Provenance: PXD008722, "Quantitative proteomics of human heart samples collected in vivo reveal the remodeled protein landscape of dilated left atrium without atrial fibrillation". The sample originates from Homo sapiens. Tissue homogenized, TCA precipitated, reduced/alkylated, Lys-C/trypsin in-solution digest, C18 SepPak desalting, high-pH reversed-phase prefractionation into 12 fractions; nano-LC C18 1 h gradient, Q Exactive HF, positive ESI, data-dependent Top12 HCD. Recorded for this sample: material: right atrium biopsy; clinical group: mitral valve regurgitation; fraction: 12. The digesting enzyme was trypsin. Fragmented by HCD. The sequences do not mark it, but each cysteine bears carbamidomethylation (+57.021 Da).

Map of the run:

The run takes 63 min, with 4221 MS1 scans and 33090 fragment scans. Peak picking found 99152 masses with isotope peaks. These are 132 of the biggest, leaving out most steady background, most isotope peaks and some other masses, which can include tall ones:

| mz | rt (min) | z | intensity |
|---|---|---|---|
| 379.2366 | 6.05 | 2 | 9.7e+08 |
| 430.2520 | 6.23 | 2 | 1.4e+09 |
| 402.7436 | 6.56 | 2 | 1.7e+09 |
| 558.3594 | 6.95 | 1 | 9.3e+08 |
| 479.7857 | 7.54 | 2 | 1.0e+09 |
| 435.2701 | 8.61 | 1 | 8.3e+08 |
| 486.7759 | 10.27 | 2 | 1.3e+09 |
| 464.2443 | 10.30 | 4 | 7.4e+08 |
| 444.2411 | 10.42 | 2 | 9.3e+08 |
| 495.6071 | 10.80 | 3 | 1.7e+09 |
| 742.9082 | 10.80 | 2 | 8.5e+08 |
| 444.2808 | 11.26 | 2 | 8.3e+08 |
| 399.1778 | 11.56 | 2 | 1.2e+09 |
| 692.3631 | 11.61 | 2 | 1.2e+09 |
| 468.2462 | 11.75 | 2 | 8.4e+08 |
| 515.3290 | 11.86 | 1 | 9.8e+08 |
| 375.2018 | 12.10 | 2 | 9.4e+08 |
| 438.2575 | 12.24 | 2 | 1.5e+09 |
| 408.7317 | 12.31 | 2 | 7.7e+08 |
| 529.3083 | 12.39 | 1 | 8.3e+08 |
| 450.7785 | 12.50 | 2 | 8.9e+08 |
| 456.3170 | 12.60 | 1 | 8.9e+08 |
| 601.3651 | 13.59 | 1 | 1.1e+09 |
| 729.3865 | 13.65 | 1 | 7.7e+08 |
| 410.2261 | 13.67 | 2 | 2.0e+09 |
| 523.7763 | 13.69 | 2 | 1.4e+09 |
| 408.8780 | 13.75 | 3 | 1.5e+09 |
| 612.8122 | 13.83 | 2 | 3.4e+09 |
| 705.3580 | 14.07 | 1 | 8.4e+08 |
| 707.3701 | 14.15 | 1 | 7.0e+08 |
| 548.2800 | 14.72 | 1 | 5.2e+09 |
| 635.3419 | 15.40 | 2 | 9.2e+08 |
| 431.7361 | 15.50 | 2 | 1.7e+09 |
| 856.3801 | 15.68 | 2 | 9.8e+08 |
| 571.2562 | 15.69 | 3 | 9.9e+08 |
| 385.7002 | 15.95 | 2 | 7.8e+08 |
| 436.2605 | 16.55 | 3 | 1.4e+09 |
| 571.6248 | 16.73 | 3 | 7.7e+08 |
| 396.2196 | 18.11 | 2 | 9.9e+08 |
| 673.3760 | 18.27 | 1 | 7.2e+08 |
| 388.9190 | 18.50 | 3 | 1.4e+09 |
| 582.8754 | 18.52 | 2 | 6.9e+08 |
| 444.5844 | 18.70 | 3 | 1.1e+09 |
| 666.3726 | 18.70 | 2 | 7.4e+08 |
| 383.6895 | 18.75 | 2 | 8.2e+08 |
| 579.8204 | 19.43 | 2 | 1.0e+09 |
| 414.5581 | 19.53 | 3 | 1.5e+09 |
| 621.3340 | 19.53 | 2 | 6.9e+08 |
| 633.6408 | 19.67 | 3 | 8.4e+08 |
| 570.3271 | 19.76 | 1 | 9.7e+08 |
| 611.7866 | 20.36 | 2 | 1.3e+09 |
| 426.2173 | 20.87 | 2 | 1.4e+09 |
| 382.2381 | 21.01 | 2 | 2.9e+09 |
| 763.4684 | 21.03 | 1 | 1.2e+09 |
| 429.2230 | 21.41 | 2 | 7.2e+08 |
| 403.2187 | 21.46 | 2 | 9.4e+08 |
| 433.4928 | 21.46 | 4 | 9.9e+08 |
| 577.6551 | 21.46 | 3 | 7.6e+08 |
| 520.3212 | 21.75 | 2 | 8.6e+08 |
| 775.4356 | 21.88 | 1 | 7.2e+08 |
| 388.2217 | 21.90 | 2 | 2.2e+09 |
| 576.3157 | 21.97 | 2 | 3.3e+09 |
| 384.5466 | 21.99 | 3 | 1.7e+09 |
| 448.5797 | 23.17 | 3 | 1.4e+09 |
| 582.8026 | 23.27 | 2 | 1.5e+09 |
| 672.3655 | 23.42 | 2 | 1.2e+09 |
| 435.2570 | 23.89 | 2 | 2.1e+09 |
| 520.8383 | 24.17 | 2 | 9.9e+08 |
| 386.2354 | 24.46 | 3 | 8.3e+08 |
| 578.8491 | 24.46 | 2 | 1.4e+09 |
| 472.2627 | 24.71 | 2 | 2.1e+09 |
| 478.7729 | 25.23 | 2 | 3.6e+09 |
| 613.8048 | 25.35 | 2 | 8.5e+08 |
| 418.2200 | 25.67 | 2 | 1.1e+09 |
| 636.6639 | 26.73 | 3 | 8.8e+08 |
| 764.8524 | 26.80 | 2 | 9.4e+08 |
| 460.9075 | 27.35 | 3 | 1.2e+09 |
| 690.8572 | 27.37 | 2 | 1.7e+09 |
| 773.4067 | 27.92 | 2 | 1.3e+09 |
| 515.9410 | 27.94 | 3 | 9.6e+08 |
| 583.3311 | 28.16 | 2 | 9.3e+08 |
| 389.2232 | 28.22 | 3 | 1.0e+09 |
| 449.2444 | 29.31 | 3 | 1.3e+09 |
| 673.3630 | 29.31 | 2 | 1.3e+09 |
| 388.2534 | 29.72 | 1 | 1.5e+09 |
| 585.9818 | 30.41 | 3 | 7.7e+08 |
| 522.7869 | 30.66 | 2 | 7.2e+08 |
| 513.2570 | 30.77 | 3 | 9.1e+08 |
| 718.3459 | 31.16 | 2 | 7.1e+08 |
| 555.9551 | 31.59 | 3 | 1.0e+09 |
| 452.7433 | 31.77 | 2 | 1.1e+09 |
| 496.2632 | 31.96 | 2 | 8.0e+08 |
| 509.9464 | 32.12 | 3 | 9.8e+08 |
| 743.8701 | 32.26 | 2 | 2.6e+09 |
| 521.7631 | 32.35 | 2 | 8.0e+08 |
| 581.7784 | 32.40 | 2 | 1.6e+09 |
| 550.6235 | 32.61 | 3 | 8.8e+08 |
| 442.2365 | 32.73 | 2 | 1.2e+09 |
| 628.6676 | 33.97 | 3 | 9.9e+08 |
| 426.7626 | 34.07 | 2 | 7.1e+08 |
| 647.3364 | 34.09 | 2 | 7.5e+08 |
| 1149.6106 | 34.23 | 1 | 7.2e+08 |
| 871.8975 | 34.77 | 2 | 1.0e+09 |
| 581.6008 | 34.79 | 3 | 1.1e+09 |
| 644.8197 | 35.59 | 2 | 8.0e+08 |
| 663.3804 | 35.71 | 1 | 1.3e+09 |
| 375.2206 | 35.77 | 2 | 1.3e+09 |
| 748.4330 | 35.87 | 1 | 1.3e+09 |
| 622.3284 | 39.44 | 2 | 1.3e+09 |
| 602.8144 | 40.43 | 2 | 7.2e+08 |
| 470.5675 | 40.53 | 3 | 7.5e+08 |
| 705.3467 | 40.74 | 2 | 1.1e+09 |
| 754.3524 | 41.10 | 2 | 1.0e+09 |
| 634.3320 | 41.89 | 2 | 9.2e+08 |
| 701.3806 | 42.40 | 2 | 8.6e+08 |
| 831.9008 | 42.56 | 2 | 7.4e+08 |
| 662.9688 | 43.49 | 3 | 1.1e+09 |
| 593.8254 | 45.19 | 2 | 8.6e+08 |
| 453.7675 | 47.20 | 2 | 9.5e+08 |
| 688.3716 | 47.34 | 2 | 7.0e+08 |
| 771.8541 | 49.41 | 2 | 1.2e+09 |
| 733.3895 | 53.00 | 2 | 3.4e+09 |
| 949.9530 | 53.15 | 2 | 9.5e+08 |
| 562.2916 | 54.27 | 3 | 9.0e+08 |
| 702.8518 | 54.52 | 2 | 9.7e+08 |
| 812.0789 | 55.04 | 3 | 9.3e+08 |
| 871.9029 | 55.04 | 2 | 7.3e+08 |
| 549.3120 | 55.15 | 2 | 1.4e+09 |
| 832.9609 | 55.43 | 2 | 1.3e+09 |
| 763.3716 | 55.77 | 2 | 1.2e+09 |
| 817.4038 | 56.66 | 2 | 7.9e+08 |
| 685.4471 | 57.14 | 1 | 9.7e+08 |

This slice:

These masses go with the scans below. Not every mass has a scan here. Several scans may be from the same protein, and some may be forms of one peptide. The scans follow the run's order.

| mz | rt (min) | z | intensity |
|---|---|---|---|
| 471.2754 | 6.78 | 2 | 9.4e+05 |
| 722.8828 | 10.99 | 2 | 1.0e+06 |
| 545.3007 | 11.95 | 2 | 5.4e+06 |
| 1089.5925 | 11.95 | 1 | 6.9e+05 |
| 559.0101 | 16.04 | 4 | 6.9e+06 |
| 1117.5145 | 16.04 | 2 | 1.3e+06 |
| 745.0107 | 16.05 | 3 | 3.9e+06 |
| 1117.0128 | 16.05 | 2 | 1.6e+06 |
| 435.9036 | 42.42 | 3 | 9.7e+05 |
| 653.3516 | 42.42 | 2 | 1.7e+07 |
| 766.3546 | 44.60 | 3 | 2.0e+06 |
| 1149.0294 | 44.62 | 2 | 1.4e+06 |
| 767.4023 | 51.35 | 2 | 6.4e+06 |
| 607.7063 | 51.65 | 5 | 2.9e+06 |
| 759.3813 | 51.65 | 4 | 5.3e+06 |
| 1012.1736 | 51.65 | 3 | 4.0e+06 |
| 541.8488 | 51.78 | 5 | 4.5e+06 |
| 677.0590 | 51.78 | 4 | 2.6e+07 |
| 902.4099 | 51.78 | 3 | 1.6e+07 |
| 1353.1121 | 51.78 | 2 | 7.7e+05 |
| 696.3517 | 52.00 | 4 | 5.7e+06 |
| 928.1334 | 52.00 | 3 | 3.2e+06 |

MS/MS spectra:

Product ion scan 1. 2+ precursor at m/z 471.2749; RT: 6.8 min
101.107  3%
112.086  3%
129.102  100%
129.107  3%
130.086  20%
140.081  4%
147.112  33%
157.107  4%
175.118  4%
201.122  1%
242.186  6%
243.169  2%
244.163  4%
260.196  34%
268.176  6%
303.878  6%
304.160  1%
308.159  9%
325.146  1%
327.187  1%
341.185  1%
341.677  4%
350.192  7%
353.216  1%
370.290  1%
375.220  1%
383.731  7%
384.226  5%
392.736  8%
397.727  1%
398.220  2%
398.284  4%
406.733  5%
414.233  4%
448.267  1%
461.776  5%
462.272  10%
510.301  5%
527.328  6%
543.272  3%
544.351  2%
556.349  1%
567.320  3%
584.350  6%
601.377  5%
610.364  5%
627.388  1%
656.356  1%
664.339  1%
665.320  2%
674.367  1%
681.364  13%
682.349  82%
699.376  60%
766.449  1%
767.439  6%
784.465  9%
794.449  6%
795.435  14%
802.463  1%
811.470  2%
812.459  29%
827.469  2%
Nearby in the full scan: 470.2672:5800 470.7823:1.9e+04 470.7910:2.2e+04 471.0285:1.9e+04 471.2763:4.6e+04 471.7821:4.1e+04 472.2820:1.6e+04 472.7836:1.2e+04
Top candidate: RKAHGMLK with an M+1 precursor [medium]
From: Vacuolar protein sorting-associated protein 51 homolog (VPS51, Q9UID3), if the peptide is right
Marked peaks:
101.107  imm K
112.086  imm R-NH3
129.102  y1-H2O
130.086  y1-NH3
147.112  y1
242.186  y2-H2O
243.169  y2-NH3
260.196  y2
268.176  b2-NH3
341.185  b6++
392.736  y7++
397.727  b7++
448.267  y4
461.776  precursor-H2O++
462.272  precursor-NH3++
656.356  y6
664.339  b6-NH3
681.364  b6
766.449  a7
784.465  y7
794.449  b7

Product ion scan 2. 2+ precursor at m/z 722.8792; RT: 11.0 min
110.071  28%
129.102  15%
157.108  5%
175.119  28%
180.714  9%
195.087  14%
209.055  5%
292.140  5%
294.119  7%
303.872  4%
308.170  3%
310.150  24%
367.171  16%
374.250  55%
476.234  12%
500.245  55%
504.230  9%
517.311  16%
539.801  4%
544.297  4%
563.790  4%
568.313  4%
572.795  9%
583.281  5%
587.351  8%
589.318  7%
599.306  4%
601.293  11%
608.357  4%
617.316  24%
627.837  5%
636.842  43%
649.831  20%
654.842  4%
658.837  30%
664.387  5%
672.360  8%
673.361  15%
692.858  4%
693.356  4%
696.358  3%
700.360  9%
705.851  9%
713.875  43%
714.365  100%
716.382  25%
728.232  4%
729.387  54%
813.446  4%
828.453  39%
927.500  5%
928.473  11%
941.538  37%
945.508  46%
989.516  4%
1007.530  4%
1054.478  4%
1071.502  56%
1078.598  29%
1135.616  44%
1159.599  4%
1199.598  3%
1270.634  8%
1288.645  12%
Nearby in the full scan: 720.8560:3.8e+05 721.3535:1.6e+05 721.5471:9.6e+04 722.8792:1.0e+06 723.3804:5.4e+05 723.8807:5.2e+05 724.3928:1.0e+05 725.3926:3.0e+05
Top candidate: TAHGHLVPDRVDK [fairly high]
Marked peaks:
110.071  imm H
129.102  y1-H2O
195.087  int. HG
292.140  b3-H2O
308.170  int. GHL
310.150  b3
367.171  b4
476.234  a5
504.230  b5
517.311  y4
539.801  y9++
568.313  y10++
583.281  int. PDRVD
589.318  a6
599.306  b6-H2O
617.316  b6
627.837  y11-H2O++
636.842  y11++
649.831  b12++
672.360  y12++
713.875  precursor-H2O++
714.365  precursor-NH3++
716.382  b7
729.387  y6
828.453  y7
941.538  y8
1078.598  y9
1135.616  y10

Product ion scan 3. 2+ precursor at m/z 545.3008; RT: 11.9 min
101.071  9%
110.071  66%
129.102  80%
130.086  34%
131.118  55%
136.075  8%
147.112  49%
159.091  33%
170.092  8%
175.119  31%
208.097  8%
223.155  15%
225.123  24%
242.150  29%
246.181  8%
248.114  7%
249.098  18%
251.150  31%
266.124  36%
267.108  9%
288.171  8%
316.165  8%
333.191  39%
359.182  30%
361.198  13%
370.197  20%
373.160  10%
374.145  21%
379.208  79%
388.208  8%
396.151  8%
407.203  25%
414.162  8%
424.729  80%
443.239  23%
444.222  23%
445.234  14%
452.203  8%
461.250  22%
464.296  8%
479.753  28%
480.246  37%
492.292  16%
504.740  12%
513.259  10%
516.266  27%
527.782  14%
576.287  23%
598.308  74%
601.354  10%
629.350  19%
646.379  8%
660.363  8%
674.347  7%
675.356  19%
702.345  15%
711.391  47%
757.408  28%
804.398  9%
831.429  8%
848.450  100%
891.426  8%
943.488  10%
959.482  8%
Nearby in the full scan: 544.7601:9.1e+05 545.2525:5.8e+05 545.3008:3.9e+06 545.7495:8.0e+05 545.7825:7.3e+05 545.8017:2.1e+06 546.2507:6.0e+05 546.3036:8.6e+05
Top candidate: LQHLHQWK [high]
From: Tryptophan--tRNA ligase, mitochondrial (WARS2, Q9UGM6)
Marked peaks:
101.071  imm Q
110.071  imm H
129.102  y1-H2O
130.086  y1-NH3
147.112  y1
159.091  imm W
223.155  int. HL-CO
225.123  b2-NH3
242.150  b2
251.150  int. HL
266.124  int. QH
316.165  y2-NH3
333.191  y2
361.198  b3-H2O
379.208  b3
388.208  int. HLH
424.729  y6++
443.239  y3-H2O
444.222  y3-NH3
452.203  int. HQW
461.250  y3
464.296  a4
480.246  y7-NH3++
492.292  b4
516.266  int. QHLH
598.308  y4
601.354  a5
629.350  b5
711.391  y5
757.408  b6
831.429  y6-NH3
848.450  y6
943.488  b7
959.482  y7-NH3

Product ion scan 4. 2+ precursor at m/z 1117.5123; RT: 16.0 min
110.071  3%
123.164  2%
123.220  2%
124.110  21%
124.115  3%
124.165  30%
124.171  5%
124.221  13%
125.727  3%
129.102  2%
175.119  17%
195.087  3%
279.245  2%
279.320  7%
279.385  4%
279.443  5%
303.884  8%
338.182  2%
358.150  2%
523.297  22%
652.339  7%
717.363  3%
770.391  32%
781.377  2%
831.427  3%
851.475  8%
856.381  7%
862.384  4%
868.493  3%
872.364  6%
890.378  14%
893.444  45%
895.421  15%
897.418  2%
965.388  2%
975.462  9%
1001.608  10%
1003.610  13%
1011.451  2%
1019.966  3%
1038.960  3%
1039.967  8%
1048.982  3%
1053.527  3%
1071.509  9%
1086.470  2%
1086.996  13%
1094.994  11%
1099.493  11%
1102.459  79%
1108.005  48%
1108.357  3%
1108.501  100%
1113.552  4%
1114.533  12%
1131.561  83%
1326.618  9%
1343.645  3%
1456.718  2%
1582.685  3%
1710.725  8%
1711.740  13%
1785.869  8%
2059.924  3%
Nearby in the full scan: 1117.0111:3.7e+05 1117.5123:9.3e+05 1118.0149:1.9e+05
Top candidate: HGYGCTTLPDGHREEGKYR with an M+1 precursor [high]
From: Junctophilin-2 (JPH2, Q9BR39)
Marked peaks:
110.071  imm H
175.119  y1
195.087  b2
338.182  y2
358.150  b3
523.297  y4
652.339  y5
770.391  y13-H2O++
781.377  y6
862.384  a8
872.364  b8-H2O
890.378  b8
1011.451  y17-NH3++
1019.966  y17++
1039.967  y18-NH3++
1102.459  b10
1108.005  precursor-H2O++
1108.501  precursor-NH3++
1113.552  y9-H2O
1114.533  y9-NH3
1131.561  y9
1326.618  y11-NH3
1343.645  y11
1456.718  y12
1710.725  b15
1711.740  b15 M+1

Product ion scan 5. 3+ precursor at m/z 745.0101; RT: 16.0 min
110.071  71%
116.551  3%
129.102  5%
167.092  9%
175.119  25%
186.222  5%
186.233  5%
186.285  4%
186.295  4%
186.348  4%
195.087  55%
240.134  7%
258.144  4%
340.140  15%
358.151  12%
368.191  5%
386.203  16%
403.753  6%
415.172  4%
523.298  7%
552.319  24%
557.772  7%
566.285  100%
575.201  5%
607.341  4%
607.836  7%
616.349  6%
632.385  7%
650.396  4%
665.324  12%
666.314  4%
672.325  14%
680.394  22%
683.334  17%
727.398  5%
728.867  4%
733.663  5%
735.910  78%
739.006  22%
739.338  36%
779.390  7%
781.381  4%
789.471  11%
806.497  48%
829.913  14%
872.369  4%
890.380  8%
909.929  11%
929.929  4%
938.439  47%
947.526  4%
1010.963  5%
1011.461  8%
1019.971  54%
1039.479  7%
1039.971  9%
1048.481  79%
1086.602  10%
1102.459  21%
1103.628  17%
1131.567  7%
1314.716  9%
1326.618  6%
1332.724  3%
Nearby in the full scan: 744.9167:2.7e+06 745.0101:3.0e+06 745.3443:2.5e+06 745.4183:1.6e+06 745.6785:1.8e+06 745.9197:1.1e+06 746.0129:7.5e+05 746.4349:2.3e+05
Top candidate: HGYGCTTLPDGHREEGKYR [high]
From: Junctophilin-2 (JPH2, Q9BR39)
Marked peaks:
110.071  imm H
167.092  a2
175.119  y1
195.087  b2
340.140  b3-H2O
358.151  b3
415.172  b4
523.298  y4
557.772  y9-NH3++
566.285  y9++
575.201  b5
672.325  y11++
728.867  y12++
739.006  precursor-H2O+++
739.338  precursor-NH3+++
779.390  y13++
781.381  y6
829.913  y14++
872.369  b8-H2O
890.380  b8
909.929  y15++
929.929  y16-NH3++
938.439  y16++
1010.963  y17-H2O++
1011.461  y17-NH3++
1019.971  y17++
1039.479  y18-H2O++
1039.971  y18-NH3++
1048.481  y18++
1102.459  b10
1131.567  y9
1326.618  y11-NH3

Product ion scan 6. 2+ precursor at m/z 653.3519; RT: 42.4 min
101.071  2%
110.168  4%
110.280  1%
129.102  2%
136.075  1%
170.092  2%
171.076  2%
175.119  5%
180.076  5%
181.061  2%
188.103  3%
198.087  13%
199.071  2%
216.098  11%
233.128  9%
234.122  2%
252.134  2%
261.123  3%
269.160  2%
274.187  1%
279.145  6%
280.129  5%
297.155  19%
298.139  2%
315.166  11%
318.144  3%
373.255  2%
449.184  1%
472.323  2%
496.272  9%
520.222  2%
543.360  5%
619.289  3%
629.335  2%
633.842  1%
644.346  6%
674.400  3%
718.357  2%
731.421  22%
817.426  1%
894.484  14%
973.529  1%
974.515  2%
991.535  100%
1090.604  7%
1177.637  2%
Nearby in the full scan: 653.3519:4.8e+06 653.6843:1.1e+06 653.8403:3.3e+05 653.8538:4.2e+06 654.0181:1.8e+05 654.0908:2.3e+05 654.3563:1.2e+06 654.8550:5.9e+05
Top candidate: QSVPYGMAVVVR [high]
From: Junctophilin-2 (JPH2, Q9BR39)
Marked peaks:
101.071  a1
136.075  imm Y
175.119  y1
188.103  a2
198.087  b2-H2O
199.071  b2-NH3
216.098  b2
233.128  int. PY-CO
261.123  int. PY
274.187  y2
297.155  b3-H2O
298.139  b3-NH3
315.166  b3
318.144  int. PYG
373.255  y3
449.184  int. PYGM
472.323  y4
496.272  y9++
520.222  int. PYGMA
543.360  y5
619.289  int. PYGMAV
644.346  precursor-H2O++
674.400  y6
731.421  y7
894.484  y8
974.515  y9-NH3
991.535  y9
1090.604  y10
1177.637  y11

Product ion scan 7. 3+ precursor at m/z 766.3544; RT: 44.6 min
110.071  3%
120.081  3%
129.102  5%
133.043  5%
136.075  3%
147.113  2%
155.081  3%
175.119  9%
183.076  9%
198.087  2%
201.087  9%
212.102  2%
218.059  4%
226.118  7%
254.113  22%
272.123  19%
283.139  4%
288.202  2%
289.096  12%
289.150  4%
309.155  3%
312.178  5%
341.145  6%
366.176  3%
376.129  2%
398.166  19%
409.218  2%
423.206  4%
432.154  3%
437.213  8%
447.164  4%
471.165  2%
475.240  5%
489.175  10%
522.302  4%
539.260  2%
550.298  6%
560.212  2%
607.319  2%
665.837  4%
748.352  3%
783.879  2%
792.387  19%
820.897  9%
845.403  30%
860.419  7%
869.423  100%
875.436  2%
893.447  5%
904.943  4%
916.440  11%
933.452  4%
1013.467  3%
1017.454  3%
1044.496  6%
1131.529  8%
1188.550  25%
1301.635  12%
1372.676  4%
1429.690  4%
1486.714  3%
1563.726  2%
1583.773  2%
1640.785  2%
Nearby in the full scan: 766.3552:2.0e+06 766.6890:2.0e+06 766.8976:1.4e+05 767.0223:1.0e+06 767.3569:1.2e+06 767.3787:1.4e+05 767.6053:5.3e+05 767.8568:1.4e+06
Top candidate: (ac)-ASACGAPGPGGALGSQAPSWYHR [high]
From: Phosphatidylinositol 3,4,5-trisphosphate 5-phosphatase 2 (INPPL1, O15357)
Marked peaks:
110.071  imm H
133.043  imm C(cam)
136.075  imm Y
155.081  int. PG
175.119  y1
183.076  b2-H2O
201.087  b2
212.102  int. GPG
218.059  int. CG
226.118  int. GAP
254.113  b3-H2O
272.123  b3
283.139  int. GAPG
289.096  int. ACG
309.155  int. PGPG
312.178  y2
366.176  int. PGPGG
376.129  int. SACG
423.206  y6++
432.154  b4
437.213  int. PGPGGA
471.165  b5-H2O
475.240  y3
489.175  b5
560.212  b6
748.352  y5
783.879  y15-NH3++
792.387  y15++
820.897  y16++
845.403  y6
860.419  y17-H2O++
869.423  y17++
904.943  y18++
916.440  y7
933.452  y19++
1013.467  y20++
1044.496  y8
1131.529  y9
1188.550  y10
1301.635  y11
1372.676  y12
1429.690  y13
1486.714  y14
1583.773  y15
1640.785  y16

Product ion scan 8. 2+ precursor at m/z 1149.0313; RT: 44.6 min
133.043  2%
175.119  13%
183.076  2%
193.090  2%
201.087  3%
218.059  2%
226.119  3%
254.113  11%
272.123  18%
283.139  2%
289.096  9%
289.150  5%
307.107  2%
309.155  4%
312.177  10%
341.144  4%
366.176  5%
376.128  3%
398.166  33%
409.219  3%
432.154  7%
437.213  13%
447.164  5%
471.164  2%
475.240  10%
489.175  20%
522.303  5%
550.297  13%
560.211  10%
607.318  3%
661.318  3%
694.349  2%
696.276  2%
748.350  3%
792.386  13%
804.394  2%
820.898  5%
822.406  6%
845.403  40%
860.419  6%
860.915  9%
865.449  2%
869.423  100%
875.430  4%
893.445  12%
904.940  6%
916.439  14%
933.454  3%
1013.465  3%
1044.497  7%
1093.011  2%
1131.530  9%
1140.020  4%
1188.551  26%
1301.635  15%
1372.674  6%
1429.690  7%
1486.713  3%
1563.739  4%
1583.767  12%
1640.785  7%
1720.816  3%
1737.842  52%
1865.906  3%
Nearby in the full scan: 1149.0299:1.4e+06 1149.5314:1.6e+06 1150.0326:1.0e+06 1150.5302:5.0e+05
Same neutral mass as scan 7, at another charge and at about the same time. The peaks in common include scan 7's y15, y15++, y16, y16++, y17++, y18++, y19++ and y20++.
Top candidate: (ac)-ASACGAPGPGGALGSQAPSWYHR [high]
From: Phosphatidylinositol 3,4,5-trisphosphate 5-phosphatase 2 (INPPL1, O15357)
Marked peaks:
133.043  imm C(cam)
175.119  y1
183.076  b2-H2O
201.087  b2
218.059  int. CG
226.119  int. GAP
254.113  b3-H2O
272.123  b3
283.139  int. GAPG
289.096  int. ACG
309.155  int. PGPG
312.177  y2
366.176  int. PGPGG
376.128  int. SACG
432.154  b4
437.213  int. PGPGGA
471.164  b5-H2O
475.240  y3
489.175  b5
560.211  b6
661.318  y4
696.276  b8-H2O
748.350  y5
792.386  y15++
820.898  y16++
845.403  y6
860.419  y17-H2O++
860.915  y17-NH3++
869.423  y17++
904.940  y18++
916.439  y7
933.454  y19++
1013.465  y20++
1044.497  y8
1131.530  y9
1140.020  precursor-H2O++
1188.551  y10
1301.635  y11
1372.674  y12
1429.690  y13
1486.713  y14
1583.767  y15
1640.785  y16
1720.816  y17-NH3
1737.842  y17
1865.906  y19

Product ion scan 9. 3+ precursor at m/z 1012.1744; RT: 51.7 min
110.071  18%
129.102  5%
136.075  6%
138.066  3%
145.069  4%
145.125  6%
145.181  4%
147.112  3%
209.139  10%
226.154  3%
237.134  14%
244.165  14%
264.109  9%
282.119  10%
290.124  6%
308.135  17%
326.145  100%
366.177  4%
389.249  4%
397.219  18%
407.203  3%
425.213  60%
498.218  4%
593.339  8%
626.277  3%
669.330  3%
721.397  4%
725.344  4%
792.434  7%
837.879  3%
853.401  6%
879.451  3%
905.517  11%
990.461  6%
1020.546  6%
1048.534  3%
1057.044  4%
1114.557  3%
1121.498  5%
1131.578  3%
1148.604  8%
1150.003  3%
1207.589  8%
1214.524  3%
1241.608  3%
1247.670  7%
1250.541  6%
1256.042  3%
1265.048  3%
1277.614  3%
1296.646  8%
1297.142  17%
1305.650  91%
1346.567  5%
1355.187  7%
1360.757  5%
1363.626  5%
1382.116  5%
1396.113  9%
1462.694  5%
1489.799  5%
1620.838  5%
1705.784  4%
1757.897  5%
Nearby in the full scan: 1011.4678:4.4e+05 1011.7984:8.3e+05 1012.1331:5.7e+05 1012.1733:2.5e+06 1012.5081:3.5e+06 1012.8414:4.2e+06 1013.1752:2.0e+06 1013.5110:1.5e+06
Top candidate: STHVPVGEDQVQHMELVQDLAQGFNKK [high]
From: Tryptophan--tRNA ligase, mitochondrial (WARS2, Q9UGM6)
Marked peaks:
110.071  imm H
129.102  y1-H2O
147.112  y1
209.139  int. HV-CO
237.134  int. HV
308.135  b3-H2O
326.145  b3
389.249  y3
397.219  a4
407.203  b4-H2O
425.213  b4
498.218  int. PVGED
593.339  y5
626.277  int. PVGEDQ
721.397  y6
792.434  y7
837.879  b15++
879.451  y15++
905.517  y8
1020.546  y9
1048.534  y18-NH3++
1057.044  y18++
1114.557  y19++
1131.578  y10-NH3
1148.604  y10
1207.589  y21++
1247.670  y11
1277.614  b12
1296.646  y23-H2O++
1297.142  y23-NH3++
1305.650  y23++
1355.187  y24++
1360.757  y12
1489.799  y13
1620.838  y14
1757.897  y15

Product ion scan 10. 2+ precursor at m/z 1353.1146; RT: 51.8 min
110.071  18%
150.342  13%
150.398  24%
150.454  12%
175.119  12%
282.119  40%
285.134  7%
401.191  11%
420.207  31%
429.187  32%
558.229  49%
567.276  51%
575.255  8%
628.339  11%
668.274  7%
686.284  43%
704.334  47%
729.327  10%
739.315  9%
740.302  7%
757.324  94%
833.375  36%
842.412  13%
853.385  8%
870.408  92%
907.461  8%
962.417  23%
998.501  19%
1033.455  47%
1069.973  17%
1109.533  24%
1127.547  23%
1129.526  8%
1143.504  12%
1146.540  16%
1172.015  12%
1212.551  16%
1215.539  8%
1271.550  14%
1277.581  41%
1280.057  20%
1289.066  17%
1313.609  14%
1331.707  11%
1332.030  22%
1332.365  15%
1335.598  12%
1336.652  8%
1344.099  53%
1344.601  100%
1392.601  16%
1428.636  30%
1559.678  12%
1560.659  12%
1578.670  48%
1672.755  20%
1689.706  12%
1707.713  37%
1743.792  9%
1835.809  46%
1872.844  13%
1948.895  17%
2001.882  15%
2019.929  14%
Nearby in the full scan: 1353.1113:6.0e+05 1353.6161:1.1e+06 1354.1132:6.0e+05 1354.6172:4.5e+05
Top candidate: SGHFEQAIKEGEDMIAEEHFGSEK [high]
From: Spectrin beta chain, non-erythrocytic 1 (SPTBN1, Q01082)
Marked peaks:
110.071  imm H
282.119  b3
285.134  int. HF
401.191  a4
420.207  y4
429.187  b4
558.229  b5
567.276  y5
668.274  b6-H2O
686.284  b6
704.334  y6
729.327  a7
739.315  b7-H2O
740.302  b7-NH3
757.324  b7
833.375  y7
842.412  a8
853.385  b8-NH3
870.408  b8
962.417  y8
998.501  b9
1033.455  y9
1069.973  b19++
1109.533  b10-H2O
1127.547  b10
1143.504  b20++
1146.540  y10
1172.015  b21++
1212.551  y21++
1215.539  b22++
1271.550  b23-NH3++
1277.581  y11
1280.057  b23++
1313.609  b12
1344.099  precursor-H2O++
1344.601  precursor-NH3++
1392.601  y12
1428.636  b13
1559.678  b14
1560.659  y14-H2O
1578.670  y14
1672.755  b15
1689.706  y15-H2O
1707.713  y15
1743.792  b16
1835.809  y16
1872.844  b17
1948.895  y17
2001.882  b18
2019.929  y18

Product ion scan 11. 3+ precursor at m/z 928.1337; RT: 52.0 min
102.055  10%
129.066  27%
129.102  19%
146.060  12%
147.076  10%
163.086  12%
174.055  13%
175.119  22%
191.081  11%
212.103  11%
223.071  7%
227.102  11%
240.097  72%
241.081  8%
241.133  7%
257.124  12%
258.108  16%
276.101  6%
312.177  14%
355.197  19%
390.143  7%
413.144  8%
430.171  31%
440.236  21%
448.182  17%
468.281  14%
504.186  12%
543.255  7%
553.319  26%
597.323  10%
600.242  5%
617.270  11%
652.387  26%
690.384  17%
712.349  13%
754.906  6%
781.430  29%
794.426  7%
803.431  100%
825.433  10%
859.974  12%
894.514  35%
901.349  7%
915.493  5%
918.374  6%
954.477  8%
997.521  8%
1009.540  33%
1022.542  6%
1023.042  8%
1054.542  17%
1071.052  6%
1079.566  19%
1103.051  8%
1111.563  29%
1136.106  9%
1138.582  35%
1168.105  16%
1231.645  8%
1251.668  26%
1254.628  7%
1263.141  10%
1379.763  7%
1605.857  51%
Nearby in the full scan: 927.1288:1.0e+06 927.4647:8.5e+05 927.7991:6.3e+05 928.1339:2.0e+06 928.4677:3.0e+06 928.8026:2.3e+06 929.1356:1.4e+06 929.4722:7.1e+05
Top candidate: EQW(kyn)LNNM(ox)QIPEKLEDLEVIQHR [fairly high]
From: Spectrin beta chain, non-erythrocytic 1 (SPTBN1, Q01082)
Marked peaks:
102.055  a1
175.119  y1
227.102  int. PE
240.097  b2-H2O
241.081  b2-NH3
258.108  b2
276.101  int. M(ox)Q
312.177  y2
355.197  int. PEK
390.143  int. NM(ox)Q
430.171  b3-H2O
440.236  y3
448.182  b3
468.281  int. IPEK
504.186  int. NNM(ox)Q
543.255  b4-H2O
553.319  y4
597.323  int. PEKLE
652.387  y5
690.384  y11++
712.349  int. PEKLED
754.906  y12++
781.430  y6
794.426  y13-H2O++
803.431  y13++
859.974  y14++
894.514  y7
915.493  y15-NH3++
918.374  b7-H2O
997.521  y16++
1009.540  y8
1022.542  y17-CH4SO++
1023.042  y17-CH4SO++ M+1
1054.542  y17++
1079.566  y18-CH4SO++
1103.051  y18-NH3++
1111.563  y18++
1136.106  y19-CH4SO++
1138.582  y9
1168.105  y19++
1251.668  y10
1254.628  y20-NH3++
1263.141  y20++
1379.763  y11
1605.857  y13

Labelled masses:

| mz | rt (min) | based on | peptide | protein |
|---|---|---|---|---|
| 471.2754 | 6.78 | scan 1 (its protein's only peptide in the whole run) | RKAHGMLK with an M+1 precursor (uncertain) | VPS51, if the peptide is right (rests on one peptide) |
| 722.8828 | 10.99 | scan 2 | TAHGHLVPDRVDK | - |
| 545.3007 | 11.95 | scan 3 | LQHLHQWK | WARS2 |
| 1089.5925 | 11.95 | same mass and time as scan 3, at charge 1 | LQHLHQWK | WARS2 |
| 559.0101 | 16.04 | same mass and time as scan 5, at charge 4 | HGYGCTTLPDGHREEGKYR | JPH2 |
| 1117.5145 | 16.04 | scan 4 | HGYGCTTLPDGHREEGKYR with an M+1 precursor | JPH2 |
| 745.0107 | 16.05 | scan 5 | HGYGCTTLPDGHREEGKYR | JPH2 |
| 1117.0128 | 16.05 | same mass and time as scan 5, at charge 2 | HGYGCTTLPDGHREEGKYR | JPH2 |
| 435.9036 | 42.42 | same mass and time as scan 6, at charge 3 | QSVPYGMAVVVR | JPH2 |
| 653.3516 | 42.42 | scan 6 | QSVPYGMAVVVR | JPH2 |
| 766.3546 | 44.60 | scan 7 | (ac)-ASACGAPGPGGALGSQAPSWYHR | INPPL1 |
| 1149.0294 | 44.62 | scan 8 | (ac)-ASACGAPGPGGALGSQAPSWYHR | INPPL1 |
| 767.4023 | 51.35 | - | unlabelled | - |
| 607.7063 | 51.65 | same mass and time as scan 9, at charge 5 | STHVPVGEDQVQHMELVQDLAQGFNKK | WARS2 |
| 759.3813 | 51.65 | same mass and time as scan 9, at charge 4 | STHVPVGEDQVQHMELVQDLAQGFNKK | WARS2 |
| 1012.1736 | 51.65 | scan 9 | STHVPVGEDQVQHMELVQDLAQGFNKK | WARS2 |
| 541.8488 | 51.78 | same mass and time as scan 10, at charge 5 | SGHFEQAIKEGEDMIAEEHFGSEK | SPTBN1 |
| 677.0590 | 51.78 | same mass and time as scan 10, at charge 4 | SGHFEQAIKEGEDMIAEEHFGSEK | SPTBN1 |
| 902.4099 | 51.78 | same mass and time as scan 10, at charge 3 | SGHFEQAIKEGEDMIAEEHFGSEK | SPTBN1 |
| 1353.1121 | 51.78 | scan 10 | SGHFEQAIKEGEDMIAEEHFGSEK | SPTBN1 |
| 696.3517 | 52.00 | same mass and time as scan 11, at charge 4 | EQW(kyn)LNNM(ox)QIPEKLEDLEVIQHR | SPTBN1 |
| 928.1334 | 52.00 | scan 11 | EQW(kyn)LNNM(ox)QIPEKLEDLEVIQHR | SPTBN1 |

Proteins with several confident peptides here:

- Scans 3 and 9: 2 peptides of Tryptophan--tRNA ligase, mitochondrial (WARS2, Q9UGM6). These scans cover residues 136-143 and 173-199 of its 360 residues.
- Scans 4, 5 and 6: 2 peptides of Junctophilin-2 (JPH2, Q9BR39). These scans cover residues 145-156 and 324-342 of its 696 residues.
- Scans 10 and 11: 2 peptides of Spectrin beta chain, non-erythrocytic 1 (SPTBN1, Q01082). These scans cover residues 691-714 and 869-890 of its 2364 residues.